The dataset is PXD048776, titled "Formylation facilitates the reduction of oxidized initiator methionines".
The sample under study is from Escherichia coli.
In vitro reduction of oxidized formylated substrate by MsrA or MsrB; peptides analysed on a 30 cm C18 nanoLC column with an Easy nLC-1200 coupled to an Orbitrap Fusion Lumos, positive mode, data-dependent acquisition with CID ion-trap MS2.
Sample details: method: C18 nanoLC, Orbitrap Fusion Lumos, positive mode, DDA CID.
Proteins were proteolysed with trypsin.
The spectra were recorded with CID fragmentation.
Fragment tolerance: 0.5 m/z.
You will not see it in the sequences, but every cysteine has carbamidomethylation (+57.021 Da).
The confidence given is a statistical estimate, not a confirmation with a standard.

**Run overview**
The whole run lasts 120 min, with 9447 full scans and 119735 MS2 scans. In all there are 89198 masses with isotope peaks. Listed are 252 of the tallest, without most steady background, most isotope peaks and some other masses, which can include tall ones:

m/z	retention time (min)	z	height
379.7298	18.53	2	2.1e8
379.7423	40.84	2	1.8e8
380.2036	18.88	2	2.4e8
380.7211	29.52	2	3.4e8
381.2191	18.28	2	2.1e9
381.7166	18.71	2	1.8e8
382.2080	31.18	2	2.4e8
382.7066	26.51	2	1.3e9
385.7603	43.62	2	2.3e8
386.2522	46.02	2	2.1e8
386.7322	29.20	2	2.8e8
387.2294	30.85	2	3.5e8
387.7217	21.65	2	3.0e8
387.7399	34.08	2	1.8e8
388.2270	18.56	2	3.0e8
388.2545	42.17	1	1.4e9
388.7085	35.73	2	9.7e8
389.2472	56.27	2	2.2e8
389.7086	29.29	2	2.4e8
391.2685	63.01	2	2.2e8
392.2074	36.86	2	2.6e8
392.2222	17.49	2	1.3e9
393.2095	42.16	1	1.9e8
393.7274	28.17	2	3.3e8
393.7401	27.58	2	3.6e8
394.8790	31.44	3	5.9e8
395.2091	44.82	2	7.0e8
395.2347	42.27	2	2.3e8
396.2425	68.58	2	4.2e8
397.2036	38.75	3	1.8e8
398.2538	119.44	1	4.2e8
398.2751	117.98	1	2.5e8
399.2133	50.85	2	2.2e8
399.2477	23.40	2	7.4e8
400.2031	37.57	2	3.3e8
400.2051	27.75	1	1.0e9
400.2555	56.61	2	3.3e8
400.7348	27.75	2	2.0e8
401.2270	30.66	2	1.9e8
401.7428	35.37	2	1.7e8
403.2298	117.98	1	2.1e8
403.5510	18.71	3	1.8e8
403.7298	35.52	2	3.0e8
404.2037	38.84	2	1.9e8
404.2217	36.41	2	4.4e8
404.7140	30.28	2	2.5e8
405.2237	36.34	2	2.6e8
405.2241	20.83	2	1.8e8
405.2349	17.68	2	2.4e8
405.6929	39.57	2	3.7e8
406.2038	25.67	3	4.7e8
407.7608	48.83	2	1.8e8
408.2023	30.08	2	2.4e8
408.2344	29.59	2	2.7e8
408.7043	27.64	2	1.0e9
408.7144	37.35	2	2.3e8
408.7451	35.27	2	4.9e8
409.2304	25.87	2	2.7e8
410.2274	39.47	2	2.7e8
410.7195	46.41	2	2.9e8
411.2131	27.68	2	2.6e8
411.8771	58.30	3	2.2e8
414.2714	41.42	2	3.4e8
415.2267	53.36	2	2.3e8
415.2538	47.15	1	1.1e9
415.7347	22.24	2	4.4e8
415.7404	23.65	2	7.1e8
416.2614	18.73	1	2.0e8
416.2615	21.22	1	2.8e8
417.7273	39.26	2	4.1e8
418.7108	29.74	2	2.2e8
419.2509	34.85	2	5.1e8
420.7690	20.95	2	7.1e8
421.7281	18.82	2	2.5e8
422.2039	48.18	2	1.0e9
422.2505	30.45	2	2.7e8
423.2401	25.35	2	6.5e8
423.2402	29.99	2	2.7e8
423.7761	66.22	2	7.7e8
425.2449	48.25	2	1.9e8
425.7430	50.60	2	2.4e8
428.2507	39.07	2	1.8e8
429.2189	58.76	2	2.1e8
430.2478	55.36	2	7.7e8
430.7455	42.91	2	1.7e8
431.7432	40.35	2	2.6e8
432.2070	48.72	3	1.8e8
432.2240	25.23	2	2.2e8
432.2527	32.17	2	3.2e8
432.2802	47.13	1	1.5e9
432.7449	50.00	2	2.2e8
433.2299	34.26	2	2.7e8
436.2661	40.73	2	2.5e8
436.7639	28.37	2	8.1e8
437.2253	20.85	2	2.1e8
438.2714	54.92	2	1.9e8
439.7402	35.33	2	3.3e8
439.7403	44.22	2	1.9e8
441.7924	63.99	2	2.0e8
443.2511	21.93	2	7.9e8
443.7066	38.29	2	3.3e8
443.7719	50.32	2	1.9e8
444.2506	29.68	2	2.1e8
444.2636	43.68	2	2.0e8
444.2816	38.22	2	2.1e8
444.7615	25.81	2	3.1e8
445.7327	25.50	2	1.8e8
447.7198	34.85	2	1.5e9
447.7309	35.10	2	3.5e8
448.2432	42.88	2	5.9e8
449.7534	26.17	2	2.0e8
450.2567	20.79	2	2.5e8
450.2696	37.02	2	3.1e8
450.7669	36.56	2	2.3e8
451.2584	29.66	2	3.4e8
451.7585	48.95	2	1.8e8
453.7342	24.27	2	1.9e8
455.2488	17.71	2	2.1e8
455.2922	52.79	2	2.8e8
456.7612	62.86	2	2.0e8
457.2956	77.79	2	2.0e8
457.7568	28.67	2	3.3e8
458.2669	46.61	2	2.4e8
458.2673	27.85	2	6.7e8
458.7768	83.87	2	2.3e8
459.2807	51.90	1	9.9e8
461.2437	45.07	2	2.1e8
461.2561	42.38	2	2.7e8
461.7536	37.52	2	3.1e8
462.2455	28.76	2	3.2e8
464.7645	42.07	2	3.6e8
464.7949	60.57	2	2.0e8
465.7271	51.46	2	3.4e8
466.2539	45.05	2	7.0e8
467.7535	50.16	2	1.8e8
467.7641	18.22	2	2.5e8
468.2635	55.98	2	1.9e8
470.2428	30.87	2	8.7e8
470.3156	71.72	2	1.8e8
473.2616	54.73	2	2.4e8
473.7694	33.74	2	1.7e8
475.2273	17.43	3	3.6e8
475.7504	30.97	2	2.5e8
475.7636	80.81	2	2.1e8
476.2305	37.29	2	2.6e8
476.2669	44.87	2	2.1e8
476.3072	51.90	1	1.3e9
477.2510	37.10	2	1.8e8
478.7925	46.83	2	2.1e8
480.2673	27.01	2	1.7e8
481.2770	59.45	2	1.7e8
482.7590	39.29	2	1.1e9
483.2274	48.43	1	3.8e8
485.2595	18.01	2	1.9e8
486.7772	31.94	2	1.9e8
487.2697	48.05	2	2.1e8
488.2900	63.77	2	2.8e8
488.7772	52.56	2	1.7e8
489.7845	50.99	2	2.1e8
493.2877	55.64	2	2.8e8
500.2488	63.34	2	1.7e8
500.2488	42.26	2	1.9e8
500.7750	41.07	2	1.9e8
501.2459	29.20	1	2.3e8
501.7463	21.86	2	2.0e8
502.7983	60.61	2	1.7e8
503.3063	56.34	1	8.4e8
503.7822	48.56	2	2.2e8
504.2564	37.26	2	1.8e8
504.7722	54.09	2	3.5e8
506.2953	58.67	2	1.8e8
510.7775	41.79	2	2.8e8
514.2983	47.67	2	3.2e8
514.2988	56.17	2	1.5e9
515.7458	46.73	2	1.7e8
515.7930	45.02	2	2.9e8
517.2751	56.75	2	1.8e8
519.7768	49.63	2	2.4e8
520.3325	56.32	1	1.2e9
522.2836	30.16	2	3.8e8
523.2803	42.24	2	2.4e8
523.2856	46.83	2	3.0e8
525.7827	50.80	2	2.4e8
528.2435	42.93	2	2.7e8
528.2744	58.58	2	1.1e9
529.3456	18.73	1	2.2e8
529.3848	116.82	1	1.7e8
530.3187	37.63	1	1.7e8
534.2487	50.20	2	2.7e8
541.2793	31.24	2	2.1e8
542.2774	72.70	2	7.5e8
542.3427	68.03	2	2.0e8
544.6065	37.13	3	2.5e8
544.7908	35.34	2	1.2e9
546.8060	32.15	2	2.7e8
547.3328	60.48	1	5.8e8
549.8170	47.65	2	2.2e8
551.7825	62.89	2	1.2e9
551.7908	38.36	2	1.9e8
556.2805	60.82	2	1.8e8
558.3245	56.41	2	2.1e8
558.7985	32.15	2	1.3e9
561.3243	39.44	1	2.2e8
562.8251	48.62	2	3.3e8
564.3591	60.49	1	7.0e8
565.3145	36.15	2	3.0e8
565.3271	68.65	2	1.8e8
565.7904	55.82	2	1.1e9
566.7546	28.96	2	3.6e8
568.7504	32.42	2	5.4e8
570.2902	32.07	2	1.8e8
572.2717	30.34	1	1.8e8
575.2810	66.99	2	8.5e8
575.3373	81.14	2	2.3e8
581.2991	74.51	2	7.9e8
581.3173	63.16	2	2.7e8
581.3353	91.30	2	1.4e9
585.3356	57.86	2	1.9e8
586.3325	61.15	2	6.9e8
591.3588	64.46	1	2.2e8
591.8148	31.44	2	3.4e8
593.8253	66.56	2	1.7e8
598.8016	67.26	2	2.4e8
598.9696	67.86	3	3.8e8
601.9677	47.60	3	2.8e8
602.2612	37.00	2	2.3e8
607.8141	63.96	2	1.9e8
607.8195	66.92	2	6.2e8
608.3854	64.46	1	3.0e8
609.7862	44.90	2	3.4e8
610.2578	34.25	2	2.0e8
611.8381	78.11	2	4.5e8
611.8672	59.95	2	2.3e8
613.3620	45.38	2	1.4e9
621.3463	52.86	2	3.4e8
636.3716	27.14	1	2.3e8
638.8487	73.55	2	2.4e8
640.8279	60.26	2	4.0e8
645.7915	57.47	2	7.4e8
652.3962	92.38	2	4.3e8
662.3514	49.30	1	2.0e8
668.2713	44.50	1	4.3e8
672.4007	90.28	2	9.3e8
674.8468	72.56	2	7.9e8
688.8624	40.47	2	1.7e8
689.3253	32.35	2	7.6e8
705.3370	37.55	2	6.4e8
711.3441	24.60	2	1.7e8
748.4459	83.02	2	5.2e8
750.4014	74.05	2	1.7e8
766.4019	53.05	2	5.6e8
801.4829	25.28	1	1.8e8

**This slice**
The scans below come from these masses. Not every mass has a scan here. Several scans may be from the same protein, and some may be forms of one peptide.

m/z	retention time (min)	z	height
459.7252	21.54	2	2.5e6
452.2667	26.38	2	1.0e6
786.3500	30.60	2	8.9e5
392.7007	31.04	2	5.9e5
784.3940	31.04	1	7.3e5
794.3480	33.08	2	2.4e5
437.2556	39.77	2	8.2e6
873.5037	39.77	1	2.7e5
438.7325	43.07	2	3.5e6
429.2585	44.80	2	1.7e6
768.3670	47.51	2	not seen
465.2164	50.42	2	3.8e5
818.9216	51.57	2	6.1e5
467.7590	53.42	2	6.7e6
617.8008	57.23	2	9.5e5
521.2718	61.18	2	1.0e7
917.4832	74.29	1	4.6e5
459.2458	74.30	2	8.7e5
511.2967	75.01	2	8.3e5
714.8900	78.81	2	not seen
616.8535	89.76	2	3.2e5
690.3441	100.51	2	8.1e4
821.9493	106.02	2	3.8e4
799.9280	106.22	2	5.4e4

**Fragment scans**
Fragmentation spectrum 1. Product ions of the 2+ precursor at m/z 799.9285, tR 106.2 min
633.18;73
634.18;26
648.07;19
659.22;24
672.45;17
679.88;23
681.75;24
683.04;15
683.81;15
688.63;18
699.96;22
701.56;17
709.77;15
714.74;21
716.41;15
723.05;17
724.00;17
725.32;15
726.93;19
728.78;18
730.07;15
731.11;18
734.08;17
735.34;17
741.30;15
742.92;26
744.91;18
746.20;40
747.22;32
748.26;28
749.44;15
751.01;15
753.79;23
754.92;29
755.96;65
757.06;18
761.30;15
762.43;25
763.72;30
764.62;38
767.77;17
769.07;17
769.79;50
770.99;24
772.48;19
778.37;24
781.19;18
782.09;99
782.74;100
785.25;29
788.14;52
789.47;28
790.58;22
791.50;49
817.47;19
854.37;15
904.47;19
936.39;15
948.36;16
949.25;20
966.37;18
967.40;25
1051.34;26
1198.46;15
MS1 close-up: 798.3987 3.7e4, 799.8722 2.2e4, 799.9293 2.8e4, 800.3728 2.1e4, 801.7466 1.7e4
Plausible peptides: {"VTEAFFSALPLM(+31.99)LK": "85%"}
Protein: Protein YdgA (ydgA, P77804)
Interpreted peaks:
* 633.18 = y5
* 746.20 = y6 +L
* 1051.34 = y9 +FSA
* 1198.46 = y10 +F
* 782.09 = b7
* 966.37 = b9 +AL
* 634.18 = y5 13C

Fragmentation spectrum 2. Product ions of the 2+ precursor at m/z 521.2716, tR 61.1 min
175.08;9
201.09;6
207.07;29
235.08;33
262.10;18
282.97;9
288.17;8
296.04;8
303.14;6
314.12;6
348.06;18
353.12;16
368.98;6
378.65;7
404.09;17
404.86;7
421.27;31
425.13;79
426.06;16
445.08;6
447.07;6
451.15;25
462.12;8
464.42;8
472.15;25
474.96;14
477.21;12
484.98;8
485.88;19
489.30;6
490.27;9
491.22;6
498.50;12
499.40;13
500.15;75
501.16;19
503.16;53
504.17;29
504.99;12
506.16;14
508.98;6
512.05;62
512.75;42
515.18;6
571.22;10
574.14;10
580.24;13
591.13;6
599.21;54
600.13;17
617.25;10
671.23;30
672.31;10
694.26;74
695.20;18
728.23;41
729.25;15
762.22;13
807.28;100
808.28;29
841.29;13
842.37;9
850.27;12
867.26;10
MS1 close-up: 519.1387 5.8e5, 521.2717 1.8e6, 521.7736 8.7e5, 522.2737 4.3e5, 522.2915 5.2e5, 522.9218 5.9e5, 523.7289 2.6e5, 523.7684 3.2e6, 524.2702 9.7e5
Plausible peptides: {"EALGFVYSR": "90%"}
Protein: Uncharacterized protein YgfM (ygfM, P64558)
Interpreted peaks:
* 175.08 = y1 +R
* 262.10 = y2 +S
* 425.13 = y3 +Y
* 671.23 = y5 +FV
* 728.23 = y6 +G
* 841.29 = y7 +L
* 421.27 = y7^2
* 201.09 = b2 +EA
* 314.12 = b3 +L
* 617.25 = b6 +GFV
* 867.26 = b8 +YS
* 506.16 = y4-H2O
* 296.04 = b3-H2O
* 353.12 = b4-H2O
* 500.15 = b5-H2O
* 599.21 = b6-H2O
* 762.22 = b7-H2O
* 512.05 = precursor-H2O^2
* 426.06 = y3 13C
* 501.16 = b5-H2O 13C
* 600.13 = b6-H2O 13C
* 672.31 = y5 13C
* 729.25 = y6 13C
* 842.37 = y7 13C

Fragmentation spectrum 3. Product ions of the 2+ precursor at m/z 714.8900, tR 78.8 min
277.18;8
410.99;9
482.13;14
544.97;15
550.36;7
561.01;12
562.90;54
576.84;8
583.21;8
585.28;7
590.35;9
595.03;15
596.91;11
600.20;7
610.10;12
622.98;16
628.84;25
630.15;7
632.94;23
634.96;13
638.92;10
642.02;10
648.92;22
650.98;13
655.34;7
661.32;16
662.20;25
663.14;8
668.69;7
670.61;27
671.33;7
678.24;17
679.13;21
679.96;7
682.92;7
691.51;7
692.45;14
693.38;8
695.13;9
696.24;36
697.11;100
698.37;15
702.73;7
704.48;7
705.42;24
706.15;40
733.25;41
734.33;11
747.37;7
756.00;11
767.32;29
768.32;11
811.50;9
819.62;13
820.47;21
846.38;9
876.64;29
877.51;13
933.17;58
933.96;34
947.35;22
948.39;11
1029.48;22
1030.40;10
Plausible peptides: {"GDPVITIAPLSW(+31.99)K": "35%"}
Protein: Protein YdgA (ydgA, P77804), if the peptide is right
Interpreted peaks:
* 662.20 = y5
* 733.25 = y6 +A
* 846.38 = y7 +I
* 947.35 = y8 +T
* 628.84 = y11^2 +PVI
* 482.13 = b5
* 583.21 = b6 +T
* 696.24 = b7 +I
* 767.32 = b8 +A
* 678.24 = b7-H2O
* 706.15 = precursor-H2O^2
* 663.14 = y5 13C
* 734.33 = y6 13C
* 768.32 = b8 13C
* 948.39 = y8 13C

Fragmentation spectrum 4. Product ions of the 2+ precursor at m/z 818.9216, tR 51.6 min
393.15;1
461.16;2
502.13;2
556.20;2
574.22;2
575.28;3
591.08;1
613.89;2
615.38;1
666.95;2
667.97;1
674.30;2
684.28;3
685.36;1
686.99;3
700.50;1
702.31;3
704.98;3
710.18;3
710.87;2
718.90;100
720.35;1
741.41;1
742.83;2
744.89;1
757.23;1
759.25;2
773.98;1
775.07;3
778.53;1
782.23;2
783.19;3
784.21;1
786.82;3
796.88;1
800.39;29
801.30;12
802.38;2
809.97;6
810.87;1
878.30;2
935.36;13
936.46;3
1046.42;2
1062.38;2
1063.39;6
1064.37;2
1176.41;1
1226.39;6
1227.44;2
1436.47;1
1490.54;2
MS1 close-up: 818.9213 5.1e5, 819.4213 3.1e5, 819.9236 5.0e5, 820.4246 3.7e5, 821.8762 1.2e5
Plausible peptides: {"SLPIYQGGM(+15.99)VNSQVK": "99%"}
Protein: Outer membrane protein TolC (tolC, P02930)
Interpreted peaks:
* 461.16 = y4
* 575.28 = y5 +N
* 878.30 = y8 +GM(+15.99)V
* 935.36 = y9 +G
* 1063.39 = y10 +Q
* 1226.39 = y11 +Y
* 613.89 = y11^2
* 718.90 = y13^2 +PI
* 574.22 = b5
* 702.31 = b6 +Q
* 556.20 = b5-H2O
* 684.28 = b6-H2O
* 809.97 = precursor-H2O^2
* 936.46 = y9 13C
* 1064.37 = y10 13C
* 1227.44 = y11 13C

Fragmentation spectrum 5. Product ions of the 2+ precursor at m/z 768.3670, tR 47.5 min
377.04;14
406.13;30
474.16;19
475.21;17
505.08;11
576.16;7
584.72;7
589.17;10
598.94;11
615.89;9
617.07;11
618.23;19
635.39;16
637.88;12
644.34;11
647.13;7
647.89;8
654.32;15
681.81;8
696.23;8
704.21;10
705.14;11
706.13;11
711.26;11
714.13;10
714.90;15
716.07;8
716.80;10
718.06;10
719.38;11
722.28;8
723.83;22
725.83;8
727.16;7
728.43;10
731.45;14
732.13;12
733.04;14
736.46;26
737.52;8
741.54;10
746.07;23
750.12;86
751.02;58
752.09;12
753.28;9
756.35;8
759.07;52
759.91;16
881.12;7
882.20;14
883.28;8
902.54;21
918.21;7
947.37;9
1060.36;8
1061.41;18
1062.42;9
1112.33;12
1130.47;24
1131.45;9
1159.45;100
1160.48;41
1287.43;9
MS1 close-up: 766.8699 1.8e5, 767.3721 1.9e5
Plausible peptides: {"M(+15.99)TQPDESILVSDGK": "99%"}
Protein: Outer-membrane lipoprotein carrier protein (lolA, P61318)
Interpreted peaks:
* 406.13 = y4
* 505.08 = y5 +V
* 618.23 = y6 +L
* 731.45 = y7 +I
* 947.37 = y9 +ES
* 1159.45 = y11 +PD
* 1287.43 = y12 +Q
* 644.34 = y12^2
* 377.04 = b3 +M(+15.99)TQ
* 474.16 = b4 +P
* 589.17 = b5 +D
* 918.21 = b8 +ESI
* 1130.47 = b10 +LV
* 759.07 = precursor-H2O^2
* 1131.45 = b10 13C
* 1160.48 = y11 13C

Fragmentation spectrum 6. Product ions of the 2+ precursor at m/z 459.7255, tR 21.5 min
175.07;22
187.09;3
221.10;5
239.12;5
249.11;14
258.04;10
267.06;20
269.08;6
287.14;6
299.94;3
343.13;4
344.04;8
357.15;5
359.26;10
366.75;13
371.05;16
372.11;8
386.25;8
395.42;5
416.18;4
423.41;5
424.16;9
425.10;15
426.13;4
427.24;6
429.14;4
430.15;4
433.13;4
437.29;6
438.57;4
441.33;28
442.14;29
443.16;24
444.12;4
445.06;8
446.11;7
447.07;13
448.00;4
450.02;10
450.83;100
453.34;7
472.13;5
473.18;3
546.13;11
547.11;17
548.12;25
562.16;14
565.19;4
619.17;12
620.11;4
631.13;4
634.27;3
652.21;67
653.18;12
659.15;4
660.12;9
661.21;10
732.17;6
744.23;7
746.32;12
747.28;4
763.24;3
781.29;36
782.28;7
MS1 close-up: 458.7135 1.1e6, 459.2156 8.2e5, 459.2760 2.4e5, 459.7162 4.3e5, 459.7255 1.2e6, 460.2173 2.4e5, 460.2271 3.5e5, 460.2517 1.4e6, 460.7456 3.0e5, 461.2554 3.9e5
Plausible peptides: {"HESNYLR": "99%"}
Protein: Sulfite reductase [NADPH] hemoprotein beta-component (cysI, P17846)
Interpreted peaks:
* 175.07 = y1 +R
* 565.19 = y4 +NYL
* 652.21 = y5 +S
* 781.29 = y6 +E
* 267.06 = b2 +HE
* 631.13 = b5 +SNY
* 744.23 = b6 +L
* 433.13 = y3-H2O
* 634.27 = y5-H2O
* 763.24 = y6-H2O
* 249.11 = b2-H2O
* 450.02 = b4-H2O
* 239.12 = a2
* 450.83 = precursor-H2O^2
* 653.18 = y5 13C
* 782.28 = y6 13C

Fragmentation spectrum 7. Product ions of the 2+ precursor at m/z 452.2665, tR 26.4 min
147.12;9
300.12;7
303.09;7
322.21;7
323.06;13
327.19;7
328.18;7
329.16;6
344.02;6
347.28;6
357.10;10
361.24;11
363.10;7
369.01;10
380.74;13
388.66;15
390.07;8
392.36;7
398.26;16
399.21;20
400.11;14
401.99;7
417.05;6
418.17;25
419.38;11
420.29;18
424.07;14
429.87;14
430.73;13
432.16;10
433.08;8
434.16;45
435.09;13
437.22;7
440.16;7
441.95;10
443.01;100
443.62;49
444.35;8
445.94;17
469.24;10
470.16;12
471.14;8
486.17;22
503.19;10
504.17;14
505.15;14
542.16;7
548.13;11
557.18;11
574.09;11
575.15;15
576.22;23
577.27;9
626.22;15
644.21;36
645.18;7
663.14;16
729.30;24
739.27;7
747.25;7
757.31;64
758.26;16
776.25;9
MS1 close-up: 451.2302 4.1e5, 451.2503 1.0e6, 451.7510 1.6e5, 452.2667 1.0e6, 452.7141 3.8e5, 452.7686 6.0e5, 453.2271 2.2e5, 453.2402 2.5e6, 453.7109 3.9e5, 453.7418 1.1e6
Plausible peptides: {"RSLEASIK": "99%"}
Protein: NADH-quinone oxidoreductase subunit N (nuoN, P0AFF1)
Interpreted peaks:
* 147.12 = y1 +K
* 347.28 = y3 +SI
* 418.17 = y4 +A
* 747.25 = y7 +SLE
* 357.10 = b3 +RSL
* 486.17 = b4 +E
* 557.18 = b5 +A
* 644.21 = b6 +S
* 757.31 = b7 +I
* 469.24 = b4-NH3
* 626.22 = b6-H2O
* 739.27 = b7-H2O
* 729.30 = y7-H2O or a7
* 443.01 = precursor-H2O^2
* 645.18 = b6 13C
* 758.26 = b7 13C

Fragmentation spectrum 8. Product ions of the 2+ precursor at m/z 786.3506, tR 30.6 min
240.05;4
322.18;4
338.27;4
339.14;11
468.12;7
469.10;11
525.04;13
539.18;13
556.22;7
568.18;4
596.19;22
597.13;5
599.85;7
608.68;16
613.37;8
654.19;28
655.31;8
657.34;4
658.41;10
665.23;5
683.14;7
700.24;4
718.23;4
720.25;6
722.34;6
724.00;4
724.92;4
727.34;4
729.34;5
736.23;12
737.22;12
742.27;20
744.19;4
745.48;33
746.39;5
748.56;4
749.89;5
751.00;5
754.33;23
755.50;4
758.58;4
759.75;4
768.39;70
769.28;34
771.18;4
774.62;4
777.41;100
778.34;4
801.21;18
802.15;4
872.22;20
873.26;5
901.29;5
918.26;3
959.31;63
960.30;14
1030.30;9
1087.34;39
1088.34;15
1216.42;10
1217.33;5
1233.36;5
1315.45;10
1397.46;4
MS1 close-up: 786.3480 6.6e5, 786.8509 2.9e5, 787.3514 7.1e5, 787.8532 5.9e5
Plausible peptides: {"QQVEGASAM(+15.99)GQM(+15.99)FR": "99%"}
Protein: Protein YdgA (ydgA, P77804)
Interpreted peaks:
* 322.18 = y2 +FR
* 469.10 = y3 +M(+15.99)
* 597.13 = y4 +Q
* 654.19 = y5 +G
* 801.21 = y6 +M(+15.99)
* 872.22 = y7 +A
* 959.31 = y8 +S
* 1030.30 = y9 +A
* 1087.34 = y10 +G
* 1216.42 = y11 +E
* 608.68 = y11^2
* 1315.45 = y12 +V
* 658.41 = y12^2
* 722.34 = y13^2 +Q
* 613.37 = b6
* 700.24 = b7 +S
* 771.18 = b8 +A
* 918.26 = b9 +M(+15.99)
* 1397.46 = b13
* 240.05 = b2-NH3
* 339.14 = b3-NH3
* 468.12 = b4-NH3
* 525.04 = b5-NH3
* 596.19 = b6-NH3
* 683.14 = b7-NH3
* 754.33 = b8-NH3
* 901.29 = b9-NH3
* 1233.36 = b12-NH3
* 777.41 = precursor-H2O^2
* 655.31 = y5 13C
* 755.50 = b8-NH3 13C
* 802.15 = y6 13C
* 873.26 = y7 13C
* 960.30 = y8 13C
* 1088.34 = y10 13C
* 1217.33 = y11 13C

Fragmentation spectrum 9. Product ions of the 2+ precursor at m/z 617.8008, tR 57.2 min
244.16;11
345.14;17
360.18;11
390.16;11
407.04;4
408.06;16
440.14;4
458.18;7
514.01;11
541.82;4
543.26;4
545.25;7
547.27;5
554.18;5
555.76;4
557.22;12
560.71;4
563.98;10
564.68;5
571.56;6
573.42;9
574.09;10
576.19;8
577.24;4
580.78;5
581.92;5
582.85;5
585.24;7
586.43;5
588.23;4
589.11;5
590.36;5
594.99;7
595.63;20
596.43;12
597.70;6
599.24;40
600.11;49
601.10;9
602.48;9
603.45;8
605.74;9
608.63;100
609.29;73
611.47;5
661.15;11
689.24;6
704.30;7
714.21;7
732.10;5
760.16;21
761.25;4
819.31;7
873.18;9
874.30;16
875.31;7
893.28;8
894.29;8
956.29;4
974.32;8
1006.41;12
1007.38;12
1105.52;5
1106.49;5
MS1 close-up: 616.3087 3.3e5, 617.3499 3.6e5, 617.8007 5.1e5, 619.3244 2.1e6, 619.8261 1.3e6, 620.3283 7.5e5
Plausible peptides: {"QN(+0.98)GDDFVLTPK": "95%"}
Protein: Outer-membrane lipoprotein carrier protein (lolA, P61318)
Interpreted peaks:
* 345.14 = y3 +TPK
* 458.18 = y4 +L
* 557.22 = y5 +V
* 704.30 = y6 +F
* 819.31 = y7 +D
* 1106.49 = y10 +N(+0.98)GD
* 514.01 = b5-NH3
* 661.15 = b6-NH3
* 760.16 = b7-NH3
* 873.18 = b8-NH3
* 244.16 = y2 or b2
* 608.63 = precursor-H2O^2
* 761.25 = b7-NH3 13C

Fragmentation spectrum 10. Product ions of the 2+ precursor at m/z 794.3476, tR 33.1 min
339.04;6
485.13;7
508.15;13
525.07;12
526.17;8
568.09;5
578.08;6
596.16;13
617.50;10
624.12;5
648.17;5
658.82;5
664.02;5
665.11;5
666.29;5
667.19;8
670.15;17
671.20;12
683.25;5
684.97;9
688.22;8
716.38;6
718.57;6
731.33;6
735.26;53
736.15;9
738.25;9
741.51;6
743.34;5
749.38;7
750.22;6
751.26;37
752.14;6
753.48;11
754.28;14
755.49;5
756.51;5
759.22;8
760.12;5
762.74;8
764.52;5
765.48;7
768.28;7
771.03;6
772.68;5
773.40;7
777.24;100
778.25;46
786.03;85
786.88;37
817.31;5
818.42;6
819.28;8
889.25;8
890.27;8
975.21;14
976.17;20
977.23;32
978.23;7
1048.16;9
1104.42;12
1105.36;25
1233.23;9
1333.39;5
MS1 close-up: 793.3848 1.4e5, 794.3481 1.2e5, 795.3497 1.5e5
Plausible peptides: {"QQVEGASAM(+15.99)GQM(+31.99)FR": "35%"}
Protein: Protein YdgA (ydgA, P77804), if the peptide is right
Interpreted peaks:
* 670.15 = y5
* 817.31 = y6 +M(+15.99)
* 666.29 = y12^2
* 771.03 = b8
* 339.04 = b3-NH3
* 525.07 = b5-NH3
* 596.16 = b6-NH3
* 683.25 = b7-NH3
* 754.28 = b8-NH3
* 975.21 = y8 or b10
* 786.03 = precursor-NH3^2

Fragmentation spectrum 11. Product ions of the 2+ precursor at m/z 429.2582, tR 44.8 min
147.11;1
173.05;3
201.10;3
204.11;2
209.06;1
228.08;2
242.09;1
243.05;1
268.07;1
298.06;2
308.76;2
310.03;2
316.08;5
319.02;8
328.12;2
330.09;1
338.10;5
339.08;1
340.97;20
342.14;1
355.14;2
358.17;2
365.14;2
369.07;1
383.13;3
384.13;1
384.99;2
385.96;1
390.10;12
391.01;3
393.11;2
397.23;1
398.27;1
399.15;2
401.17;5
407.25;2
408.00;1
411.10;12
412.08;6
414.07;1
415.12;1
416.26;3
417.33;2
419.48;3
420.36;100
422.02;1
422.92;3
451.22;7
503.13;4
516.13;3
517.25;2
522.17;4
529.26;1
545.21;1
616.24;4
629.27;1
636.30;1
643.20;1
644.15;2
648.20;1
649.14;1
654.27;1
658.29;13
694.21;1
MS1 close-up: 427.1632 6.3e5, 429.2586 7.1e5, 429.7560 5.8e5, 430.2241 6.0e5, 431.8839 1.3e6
Plausible peptides: {"QLLLADGK": "99%"}
Protein: HTH-type transcriptional regulator AscG (ascG, P24242)
Interpreted peaks:
* 319.02 = y3 +DGK
* 390.10 = y4 +A
* 503.13 = y5 +L
* 616.24 = y6 +L
* 338.10 = b3-NH3
* 451.22 = b4-NH3
* 522.17 = b5-NH3
* 420.36 = precursor-H2O^2
* 391.01 = y4 13C

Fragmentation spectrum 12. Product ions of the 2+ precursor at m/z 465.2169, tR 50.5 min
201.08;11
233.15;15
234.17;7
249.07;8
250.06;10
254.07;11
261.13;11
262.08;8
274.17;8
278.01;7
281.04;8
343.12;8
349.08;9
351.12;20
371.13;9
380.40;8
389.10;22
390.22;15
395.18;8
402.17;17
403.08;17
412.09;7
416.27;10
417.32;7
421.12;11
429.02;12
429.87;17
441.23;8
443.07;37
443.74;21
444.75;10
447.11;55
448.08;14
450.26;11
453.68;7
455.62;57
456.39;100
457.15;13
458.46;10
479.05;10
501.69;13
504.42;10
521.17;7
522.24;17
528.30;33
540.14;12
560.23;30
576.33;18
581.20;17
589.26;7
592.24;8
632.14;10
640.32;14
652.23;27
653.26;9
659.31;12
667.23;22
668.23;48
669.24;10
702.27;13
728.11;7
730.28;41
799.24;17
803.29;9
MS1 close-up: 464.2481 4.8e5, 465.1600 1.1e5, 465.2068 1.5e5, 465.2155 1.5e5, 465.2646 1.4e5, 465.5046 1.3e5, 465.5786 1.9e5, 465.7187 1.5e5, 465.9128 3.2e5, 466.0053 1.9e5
Plausible peptides: {"NYAWGYR": "90%"}
Protein: Beta-lactamase (ampC, P00811)
Interpreted peaks:
* 395.18 = y3 +GYR
* 581.20 = y4 +W
* 652.23 = y5 +A
* 278.01 = b2 +NY
* 349.08 = b3 +A
* 592.24 = b5 +WG
* 261.13 = b2-NH3
* 250.06 = a2
* 456.39 = precursor-H2O^2
* 653.26 = y5 13C

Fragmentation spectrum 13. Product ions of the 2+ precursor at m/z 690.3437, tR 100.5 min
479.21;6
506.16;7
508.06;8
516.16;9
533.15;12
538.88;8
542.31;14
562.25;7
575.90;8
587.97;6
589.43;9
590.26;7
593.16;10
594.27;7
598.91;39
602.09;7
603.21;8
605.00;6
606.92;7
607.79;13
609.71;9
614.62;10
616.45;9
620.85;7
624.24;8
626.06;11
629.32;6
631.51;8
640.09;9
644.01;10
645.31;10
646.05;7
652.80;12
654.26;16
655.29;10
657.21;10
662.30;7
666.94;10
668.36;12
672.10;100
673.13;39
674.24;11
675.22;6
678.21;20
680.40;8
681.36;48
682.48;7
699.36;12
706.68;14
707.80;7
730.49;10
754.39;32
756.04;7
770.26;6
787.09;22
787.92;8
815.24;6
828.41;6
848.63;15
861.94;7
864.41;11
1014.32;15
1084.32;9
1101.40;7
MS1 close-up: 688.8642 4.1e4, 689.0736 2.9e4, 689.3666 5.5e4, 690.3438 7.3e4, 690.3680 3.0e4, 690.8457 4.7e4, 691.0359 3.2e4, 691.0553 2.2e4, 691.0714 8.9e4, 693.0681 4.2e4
Plausible peptides: {"NSQGESALNLSLF": "99%"}
Protein: Protein YdgA (ydgA, P77804)
Interpreted peaks:
* 479.21 = y4
* 593.16 = y5 +N
* 864.41 = y8 +SAL
* 516.16 = b5
* 603.21 = b6 +S
* 787.09 = b8 +AL
* 1014.32 = b10 +NL
* 1101.40 = b11 +S
* 657.21 = b7-NH3
* 770.26 = b8-NH3
* 1084.32 = b11-NH3
* 681.36 = precursor-H2O^2
* 787.92 = b8 13C

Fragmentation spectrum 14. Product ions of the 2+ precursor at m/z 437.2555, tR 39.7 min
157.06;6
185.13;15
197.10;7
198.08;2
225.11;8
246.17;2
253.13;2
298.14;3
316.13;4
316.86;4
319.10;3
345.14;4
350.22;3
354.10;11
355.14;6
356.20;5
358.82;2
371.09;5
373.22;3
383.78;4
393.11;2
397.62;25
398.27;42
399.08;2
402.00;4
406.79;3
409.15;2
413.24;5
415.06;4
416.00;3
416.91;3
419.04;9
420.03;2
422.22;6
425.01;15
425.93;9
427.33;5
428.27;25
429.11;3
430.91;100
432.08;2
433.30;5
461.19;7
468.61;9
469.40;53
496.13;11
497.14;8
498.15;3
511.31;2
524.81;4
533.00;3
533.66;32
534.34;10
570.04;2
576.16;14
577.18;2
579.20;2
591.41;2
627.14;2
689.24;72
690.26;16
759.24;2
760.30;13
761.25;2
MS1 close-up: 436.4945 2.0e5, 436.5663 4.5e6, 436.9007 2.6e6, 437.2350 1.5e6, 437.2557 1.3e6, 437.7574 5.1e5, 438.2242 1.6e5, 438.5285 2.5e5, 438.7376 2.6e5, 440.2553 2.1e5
Plausible peptides: {"IALDGVASK": "90%"}
Protein: Uncharacterized protein YgfM (ygfM, P64558)
Interpreted peaks:
* 461.19 = y5
* 576.16 = y6 +D
* 689.24 = y7 +L
* 760.30 = y8 +A
* 185.13 = b2 +IA
* 298.14 = b3 +L
* 413.24 = b4 +D
* 157.06 = a2
* 428.27 = precursor-H2O^2
* 577.18 = y6 13C
* 690.26 = y7 13C
* 761.25 = y8 13C

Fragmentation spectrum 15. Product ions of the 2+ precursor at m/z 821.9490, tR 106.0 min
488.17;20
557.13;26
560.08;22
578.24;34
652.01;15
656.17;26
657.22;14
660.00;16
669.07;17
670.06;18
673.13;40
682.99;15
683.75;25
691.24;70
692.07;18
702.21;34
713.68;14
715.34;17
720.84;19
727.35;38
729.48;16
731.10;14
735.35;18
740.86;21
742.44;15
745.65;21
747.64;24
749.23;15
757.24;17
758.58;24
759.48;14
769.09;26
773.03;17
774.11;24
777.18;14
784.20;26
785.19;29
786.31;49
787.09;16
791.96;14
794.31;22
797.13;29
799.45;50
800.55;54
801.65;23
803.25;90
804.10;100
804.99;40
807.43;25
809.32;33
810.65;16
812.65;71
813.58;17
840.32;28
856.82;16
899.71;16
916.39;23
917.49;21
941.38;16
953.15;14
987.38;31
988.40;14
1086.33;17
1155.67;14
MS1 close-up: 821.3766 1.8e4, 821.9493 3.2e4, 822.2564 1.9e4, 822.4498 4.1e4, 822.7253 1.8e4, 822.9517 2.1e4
Plausible peptides: {"(+26.02)-FNVGLVAITDVQNAR": "85%"}
Protein: Outer membrane protein TolC (tolC, P02930)
Interpreted peaks:
* 488.17 = y4
* 702.21 = y6 +DV
* 803.25 = y7 +T
* 916.39 = y8 +I
* 987.38 = y9 +A
* 1086.33 = y10 +V
* 557.13 = b5
* 656.17 = b6 +V
* 727.35 = b7 +A
* 840.32 = b8 +I
* 941.38 = b9 +T
* 1155.67 = b11 +DV
* 812.65 = precursor-H2O^2
* 657.22 = b6 13C
* 988.40 = y9 13C

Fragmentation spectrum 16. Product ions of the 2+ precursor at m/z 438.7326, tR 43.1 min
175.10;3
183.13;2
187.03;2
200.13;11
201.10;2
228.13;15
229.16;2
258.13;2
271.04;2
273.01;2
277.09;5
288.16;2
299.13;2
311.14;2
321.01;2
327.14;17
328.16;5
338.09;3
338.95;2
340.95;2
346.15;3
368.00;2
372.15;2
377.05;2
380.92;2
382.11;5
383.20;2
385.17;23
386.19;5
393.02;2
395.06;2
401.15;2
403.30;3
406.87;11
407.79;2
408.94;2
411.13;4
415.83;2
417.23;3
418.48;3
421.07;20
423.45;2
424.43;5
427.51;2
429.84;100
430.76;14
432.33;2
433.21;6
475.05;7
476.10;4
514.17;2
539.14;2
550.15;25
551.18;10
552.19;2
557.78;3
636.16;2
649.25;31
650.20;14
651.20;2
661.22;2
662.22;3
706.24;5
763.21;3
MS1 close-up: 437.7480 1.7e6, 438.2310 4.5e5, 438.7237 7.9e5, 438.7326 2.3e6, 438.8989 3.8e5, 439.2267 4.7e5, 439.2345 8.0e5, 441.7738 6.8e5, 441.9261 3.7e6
Plausible peptides: {"NIVPDYR": "75%"}
Protein: Putative sulfur carrier protein YedF (yedF, P0AA33), if the peptide is right
Interpreted peaks:
* 175.10 = y1 +R
* 338.09 = y2 +Y
* 550.15 = y4 +PD
* 649.25 = y5 +V
* 228.13 = b2 +NI
* 327.14 = b3 +V
* 200.13 = a2
* 429.84 = precursor-H2O^2
* 551.18 = y4 13C
* 650.20 = y5 13C

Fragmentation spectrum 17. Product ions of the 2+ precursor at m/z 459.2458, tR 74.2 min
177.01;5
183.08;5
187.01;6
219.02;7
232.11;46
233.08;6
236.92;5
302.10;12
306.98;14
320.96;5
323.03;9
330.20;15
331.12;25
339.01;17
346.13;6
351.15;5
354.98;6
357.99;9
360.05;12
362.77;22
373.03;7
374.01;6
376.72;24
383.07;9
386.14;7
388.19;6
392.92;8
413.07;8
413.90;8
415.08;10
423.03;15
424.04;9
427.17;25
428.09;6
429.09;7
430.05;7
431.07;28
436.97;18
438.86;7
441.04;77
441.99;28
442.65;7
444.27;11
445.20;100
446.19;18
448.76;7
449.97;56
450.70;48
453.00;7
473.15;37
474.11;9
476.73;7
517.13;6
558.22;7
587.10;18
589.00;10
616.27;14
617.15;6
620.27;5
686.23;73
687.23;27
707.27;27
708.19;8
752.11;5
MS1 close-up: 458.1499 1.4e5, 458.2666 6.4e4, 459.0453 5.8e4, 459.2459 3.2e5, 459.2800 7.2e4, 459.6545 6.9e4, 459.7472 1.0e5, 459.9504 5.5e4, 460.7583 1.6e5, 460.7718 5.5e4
Plausible peptides: {"(-17.03)-QFTINVGR": "95%"}
Protein: Outer-membrane lipoprotein carrier protein (lolA, P61318)
Interpreted peaks:
* 232.11 = y2 +GR
* 331.12 = y3 +V
* 445.20 = y4 +N
* 558.22 = y5 +I
* 330.20 = y6^2 +T
* 360.05 = b3 +(-17.03)-QFT
* 473.15 = b4 +I
* 587.10 = b5 +N
* 686.23 = b6 +V
* 449.97 = precursor-H2O^2
* 446.19 = y4 13C
* 474.11 = b4 13C
* 687.23 = b6 13C

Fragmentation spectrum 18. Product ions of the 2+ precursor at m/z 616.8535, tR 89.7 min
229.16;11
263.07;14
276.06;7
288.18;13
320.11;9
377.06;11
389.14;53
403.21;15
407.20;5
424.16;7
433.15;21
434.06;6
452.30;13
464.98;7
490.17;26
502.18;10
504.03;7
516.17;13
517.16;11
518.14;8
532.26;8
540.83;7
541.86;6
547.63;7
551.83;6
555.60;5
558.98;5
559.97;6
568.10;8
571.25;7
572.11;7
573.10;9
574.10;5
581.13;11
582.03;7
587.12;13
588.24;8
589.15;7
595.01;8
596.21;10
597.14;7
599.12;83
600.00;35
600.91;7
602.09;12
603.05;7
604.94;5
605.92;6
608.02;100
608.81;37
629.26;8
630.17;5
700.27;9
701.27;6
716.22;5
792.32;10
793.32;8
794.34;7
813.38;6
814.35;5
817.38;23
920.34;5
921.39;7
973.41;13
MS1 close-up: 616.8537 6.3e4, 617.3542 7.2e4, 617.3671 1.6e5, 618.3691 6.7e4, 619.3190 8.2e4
Plausible peptides: {"QAIQYLLDLR": "99%"}
Protein: HTH-type transcriptional regulator AscG (ascG, P24242)
Interpreted peaks:
* 288.18 = y2 +LR
* 403.21 = y3 +D
* 516.17 = y4 +L
* 629.26 = y5 +L
* 792.32 = y6 +Y
* 920.34 = y7 +Q
* 424.16 = b4-NH3
* 587.12 = b5-NH3
* 700.27 = b6-NH3
* 813.38 = b7-NH3
* 608.02 = precursor-H2O^2

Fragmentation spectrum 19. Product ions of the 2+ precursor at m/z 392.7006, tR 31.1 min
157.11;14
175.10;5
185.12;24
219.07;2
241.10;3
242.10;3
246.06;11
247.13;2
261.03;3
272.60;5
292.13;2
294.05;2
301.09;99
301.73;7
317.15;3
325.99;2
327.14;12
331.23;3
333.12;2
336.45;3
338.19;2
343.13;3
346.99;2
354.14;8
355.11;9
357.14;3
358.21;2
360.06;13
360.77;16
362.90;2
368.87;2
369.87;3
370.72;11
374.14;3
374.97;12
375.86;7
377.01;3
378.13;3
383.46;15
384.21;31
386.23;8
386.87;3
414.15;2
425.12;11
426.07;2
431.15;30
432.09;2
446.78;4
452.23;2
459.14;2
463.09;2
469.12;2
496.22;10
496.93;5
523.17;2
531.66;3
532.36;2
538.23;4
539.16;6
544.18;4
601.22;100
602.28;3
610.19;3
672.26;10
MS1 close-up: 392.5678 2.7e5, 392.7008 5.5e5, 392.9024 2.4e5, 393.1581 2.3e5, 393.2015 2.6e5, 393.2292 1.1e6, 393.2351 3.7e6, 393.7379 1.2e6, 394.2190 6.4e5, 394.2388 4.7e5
Plausible peptides: {"(-17.03)-QELANAR": "99%"}
Protein: Outer membrane protein TolC (tolC, P02930)
Interpreted peaks:
* 175.10 = y1 +R
* 246.06 = y2 +A
* 360.06 = y3 +N
* 431.15 = y4 +A
* 544.18 = y5 +L
* 241.10 = b2 +(-17.03)-QE
* 354.14 = b3 +L
* 425.12 = b4 +A
* 539.16 = b5 +N
* 610.19 = b6 +A
* 157.11 = y1-H2O
* 343.13 = y3-NH3
* 383.46 = precursor-H2O^2
* 426.07 = b4 13C
* 432.09 = y4 13C

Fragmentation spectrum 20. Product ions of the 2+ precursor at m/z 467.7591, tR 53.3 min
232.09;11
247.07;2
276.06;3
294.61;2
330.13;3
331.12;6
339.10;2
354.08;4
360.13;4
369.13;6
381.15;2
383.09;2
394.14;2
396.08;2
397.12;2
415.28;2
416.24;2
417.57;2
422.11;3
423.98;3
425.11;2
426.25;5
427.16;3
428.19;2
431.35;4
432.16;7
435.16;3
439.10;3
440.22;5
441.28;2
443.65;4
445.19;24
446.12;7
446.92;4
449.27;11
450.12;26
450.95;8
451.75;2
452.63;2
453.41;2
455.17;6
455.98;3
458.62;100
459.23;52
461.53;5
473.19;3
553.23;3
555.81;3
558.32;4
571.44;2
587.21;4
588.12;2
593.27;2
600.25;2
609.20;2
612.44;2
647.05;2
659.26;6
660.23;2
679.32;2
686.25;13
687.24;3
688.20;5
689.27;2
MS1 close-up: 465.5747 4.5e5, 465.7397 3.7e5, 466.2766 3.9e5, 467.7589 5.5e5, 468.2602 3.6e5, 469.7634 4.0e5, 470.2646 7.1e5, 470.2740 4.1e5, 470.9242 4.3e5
Against scan 17, the neutral mass is about 17.03 Da heavier. Shared peaks include scan 17's y2, y3, y4 and y5.
Plausible peptides: {"QFTINVGR": "98%"}
Protein: Outer-membrane lipoprotein carrier protein (lolA, P61318)
Interpreted peaks:
* 232.09 = y2 +GR
* 331.12 = y3 +V
* 445.19 = y4 +N
* 558.32 = y5 +I
* 659.26 = y6 +T
* 276.06 = b2 +QF
* 360.13 = b3-NH3
* 473.19 = b4-NH3
* 587.21 = b5-NH3
* 686.25 = b6-NH3
* 458.62 = precursor-H2O^2
* 446.12 = y4 13C
* 588.12 = b5-NH3 13C
* 660.23 = y6 13C
* 687.24 = b6-NH3 13C

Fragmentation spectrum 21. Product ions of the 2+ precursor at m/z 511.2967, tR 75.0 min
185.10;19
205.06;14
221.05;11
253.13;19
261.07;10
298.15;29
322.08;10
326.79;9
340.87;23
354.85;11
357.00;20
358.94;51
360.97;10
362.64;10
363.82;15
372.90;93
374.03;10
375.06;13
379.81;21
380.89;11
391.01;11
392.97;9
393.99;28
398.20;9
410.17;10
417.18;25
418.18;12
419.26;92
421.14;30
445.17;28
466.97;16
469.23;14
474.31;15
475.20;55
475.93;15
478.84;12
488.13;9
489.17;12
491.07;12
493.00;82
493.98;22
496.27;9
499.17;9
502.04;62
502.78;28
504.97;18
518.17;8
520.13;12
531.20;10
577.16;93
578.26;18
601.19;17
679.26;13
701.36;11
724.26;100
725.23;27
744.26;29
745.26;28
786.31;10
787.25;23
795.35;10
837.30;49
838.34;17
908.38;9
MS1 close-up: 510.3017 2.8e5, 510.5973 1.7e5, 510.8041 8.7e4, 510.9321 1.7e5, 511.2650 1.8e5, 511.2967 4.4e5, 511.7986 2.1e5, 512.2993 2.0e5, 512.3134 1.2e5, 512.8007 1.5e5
Plausible peptides: {"IAIFGVVM(+15.99)R": "99%"}
Protein: NADH-quinone oxidoreductase subunit N (nuoN, P0AFF1)
Interpreted peaks:
* 322.08 = y2 +M(+15.99)R
* 421.14 = y3 +V
* 520.13 = y4 +V
* 577.16 = y5 +G
* 724.26 = y6 +F
* 362.64 = y6^2
* 837.30 = y7 +I
* 419.26 = y7^2
* 908.38 = y8 +A
* 185.10 = b2 +IA
* 298.15 = b3 +I
* 445.17 = b4 +F
* 601.19 = b6 +GV
* 578.26 = y5 13C
* 725.23 = y6 13C
* 838.34 = y7 13C

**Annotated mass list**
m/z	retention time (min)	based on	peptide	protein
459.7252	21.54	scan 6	HESNYLR	cysI
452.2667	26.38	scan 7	RSLEASIK	nuoN
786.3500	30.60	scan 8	QQVEGASAM(+15.99)GQM(+15.99)FR	ydgA
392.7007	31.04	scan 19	(-17.03)-QELANAR	tolC
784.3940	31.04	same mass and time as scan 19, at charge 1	(-17.03)-QELANAR	tolC
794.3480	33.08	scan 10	QQVEGASAM(+15.99)GQM(+31.99)FR (only a guess)	ydgA, if the peptide is right
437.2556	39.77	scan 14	IALDGVASK	ygfM
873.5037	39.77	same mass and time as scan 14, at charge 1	IALDGVASK	ygfM
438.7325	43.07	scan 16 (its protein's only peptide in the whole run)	NIVPDYR (uncertain)	yedF, if the peptide is right (rests on one peptide)
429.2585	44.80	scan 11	QLLLADGK	ascG
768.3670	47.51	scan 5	M(+15.99)TQPDESILVSDGK	lolA
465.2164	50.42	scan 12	NYAWGYR	ampC
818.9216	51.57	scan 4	SLPIYQGGM(+15.99)VNSQVK	tolC
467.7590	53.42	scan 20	QFTINVGR	lolA
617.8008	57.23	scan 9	QN(+0.98)GDDFVLTPK	lolA
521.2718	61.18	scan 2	EALGFVYSR	ygfM
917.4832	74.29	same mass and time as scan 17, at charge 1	(-17.03)-QFTINVGR	lolA
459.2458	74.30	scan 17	(-17.03)-QFTINVGR	lolA
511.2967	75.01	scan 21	IAIFGVVM(+15.99)R	nuoN
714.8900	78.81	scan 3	GDPVITIAPLSW(+31.99)K (only a guess)	ydgA, if the peptide is right
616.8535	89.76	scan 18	QAIQYLLDLR	ascG
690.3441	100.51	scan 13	NSQGESALNLSLF	ydgA
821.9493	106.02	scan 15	(+26.02)-FNVGLVAITDVQNAR	tolC
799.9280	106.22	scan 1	VTEAFFSALPLM(+31.99)LK	ydgA

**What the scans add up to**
- Scans 1, 8 and 13: 3 peptides of Protein YdgA (ydgA, P77804). These scans cover residues 338-351, 365-377 and 437-450 of its 502 residues. Scans 3 and 10 may belong here too.
- Scans 2 and 14: 2 peptides of Uncharacterized protein YgfM (ygfM, P64558). These scans cover residues 87-95 and 190-198 of its 259 residues.
- Scans 4, 15 and 19: 3 peptides of Outer membrane protein TolC (tolC, P02930). These scans cover residues 166-180, 311-325 and 406-412 of its 493 residues.
- Scans 5, 9, 17 and 20: 3 peptides of Outer-membrane lipoprotein carrier protein (lolA, P61318). These scans cover residues 72-85, 129-139 and 147-154 of its 203 residues.
- Scans 7 and 21: 2 peptides of NADH-quinone oxidoreductase subunit N (nuoN, P0AFF1). These scans cover residues 151-158 and 248-256 of its 485 residues.
- Scans 11 and 18: 2 peptides of HTH-type transcriptional regulator AscG (ascG, P24242). These scans cover residues 93-100 and 108-117 of its 336 residues.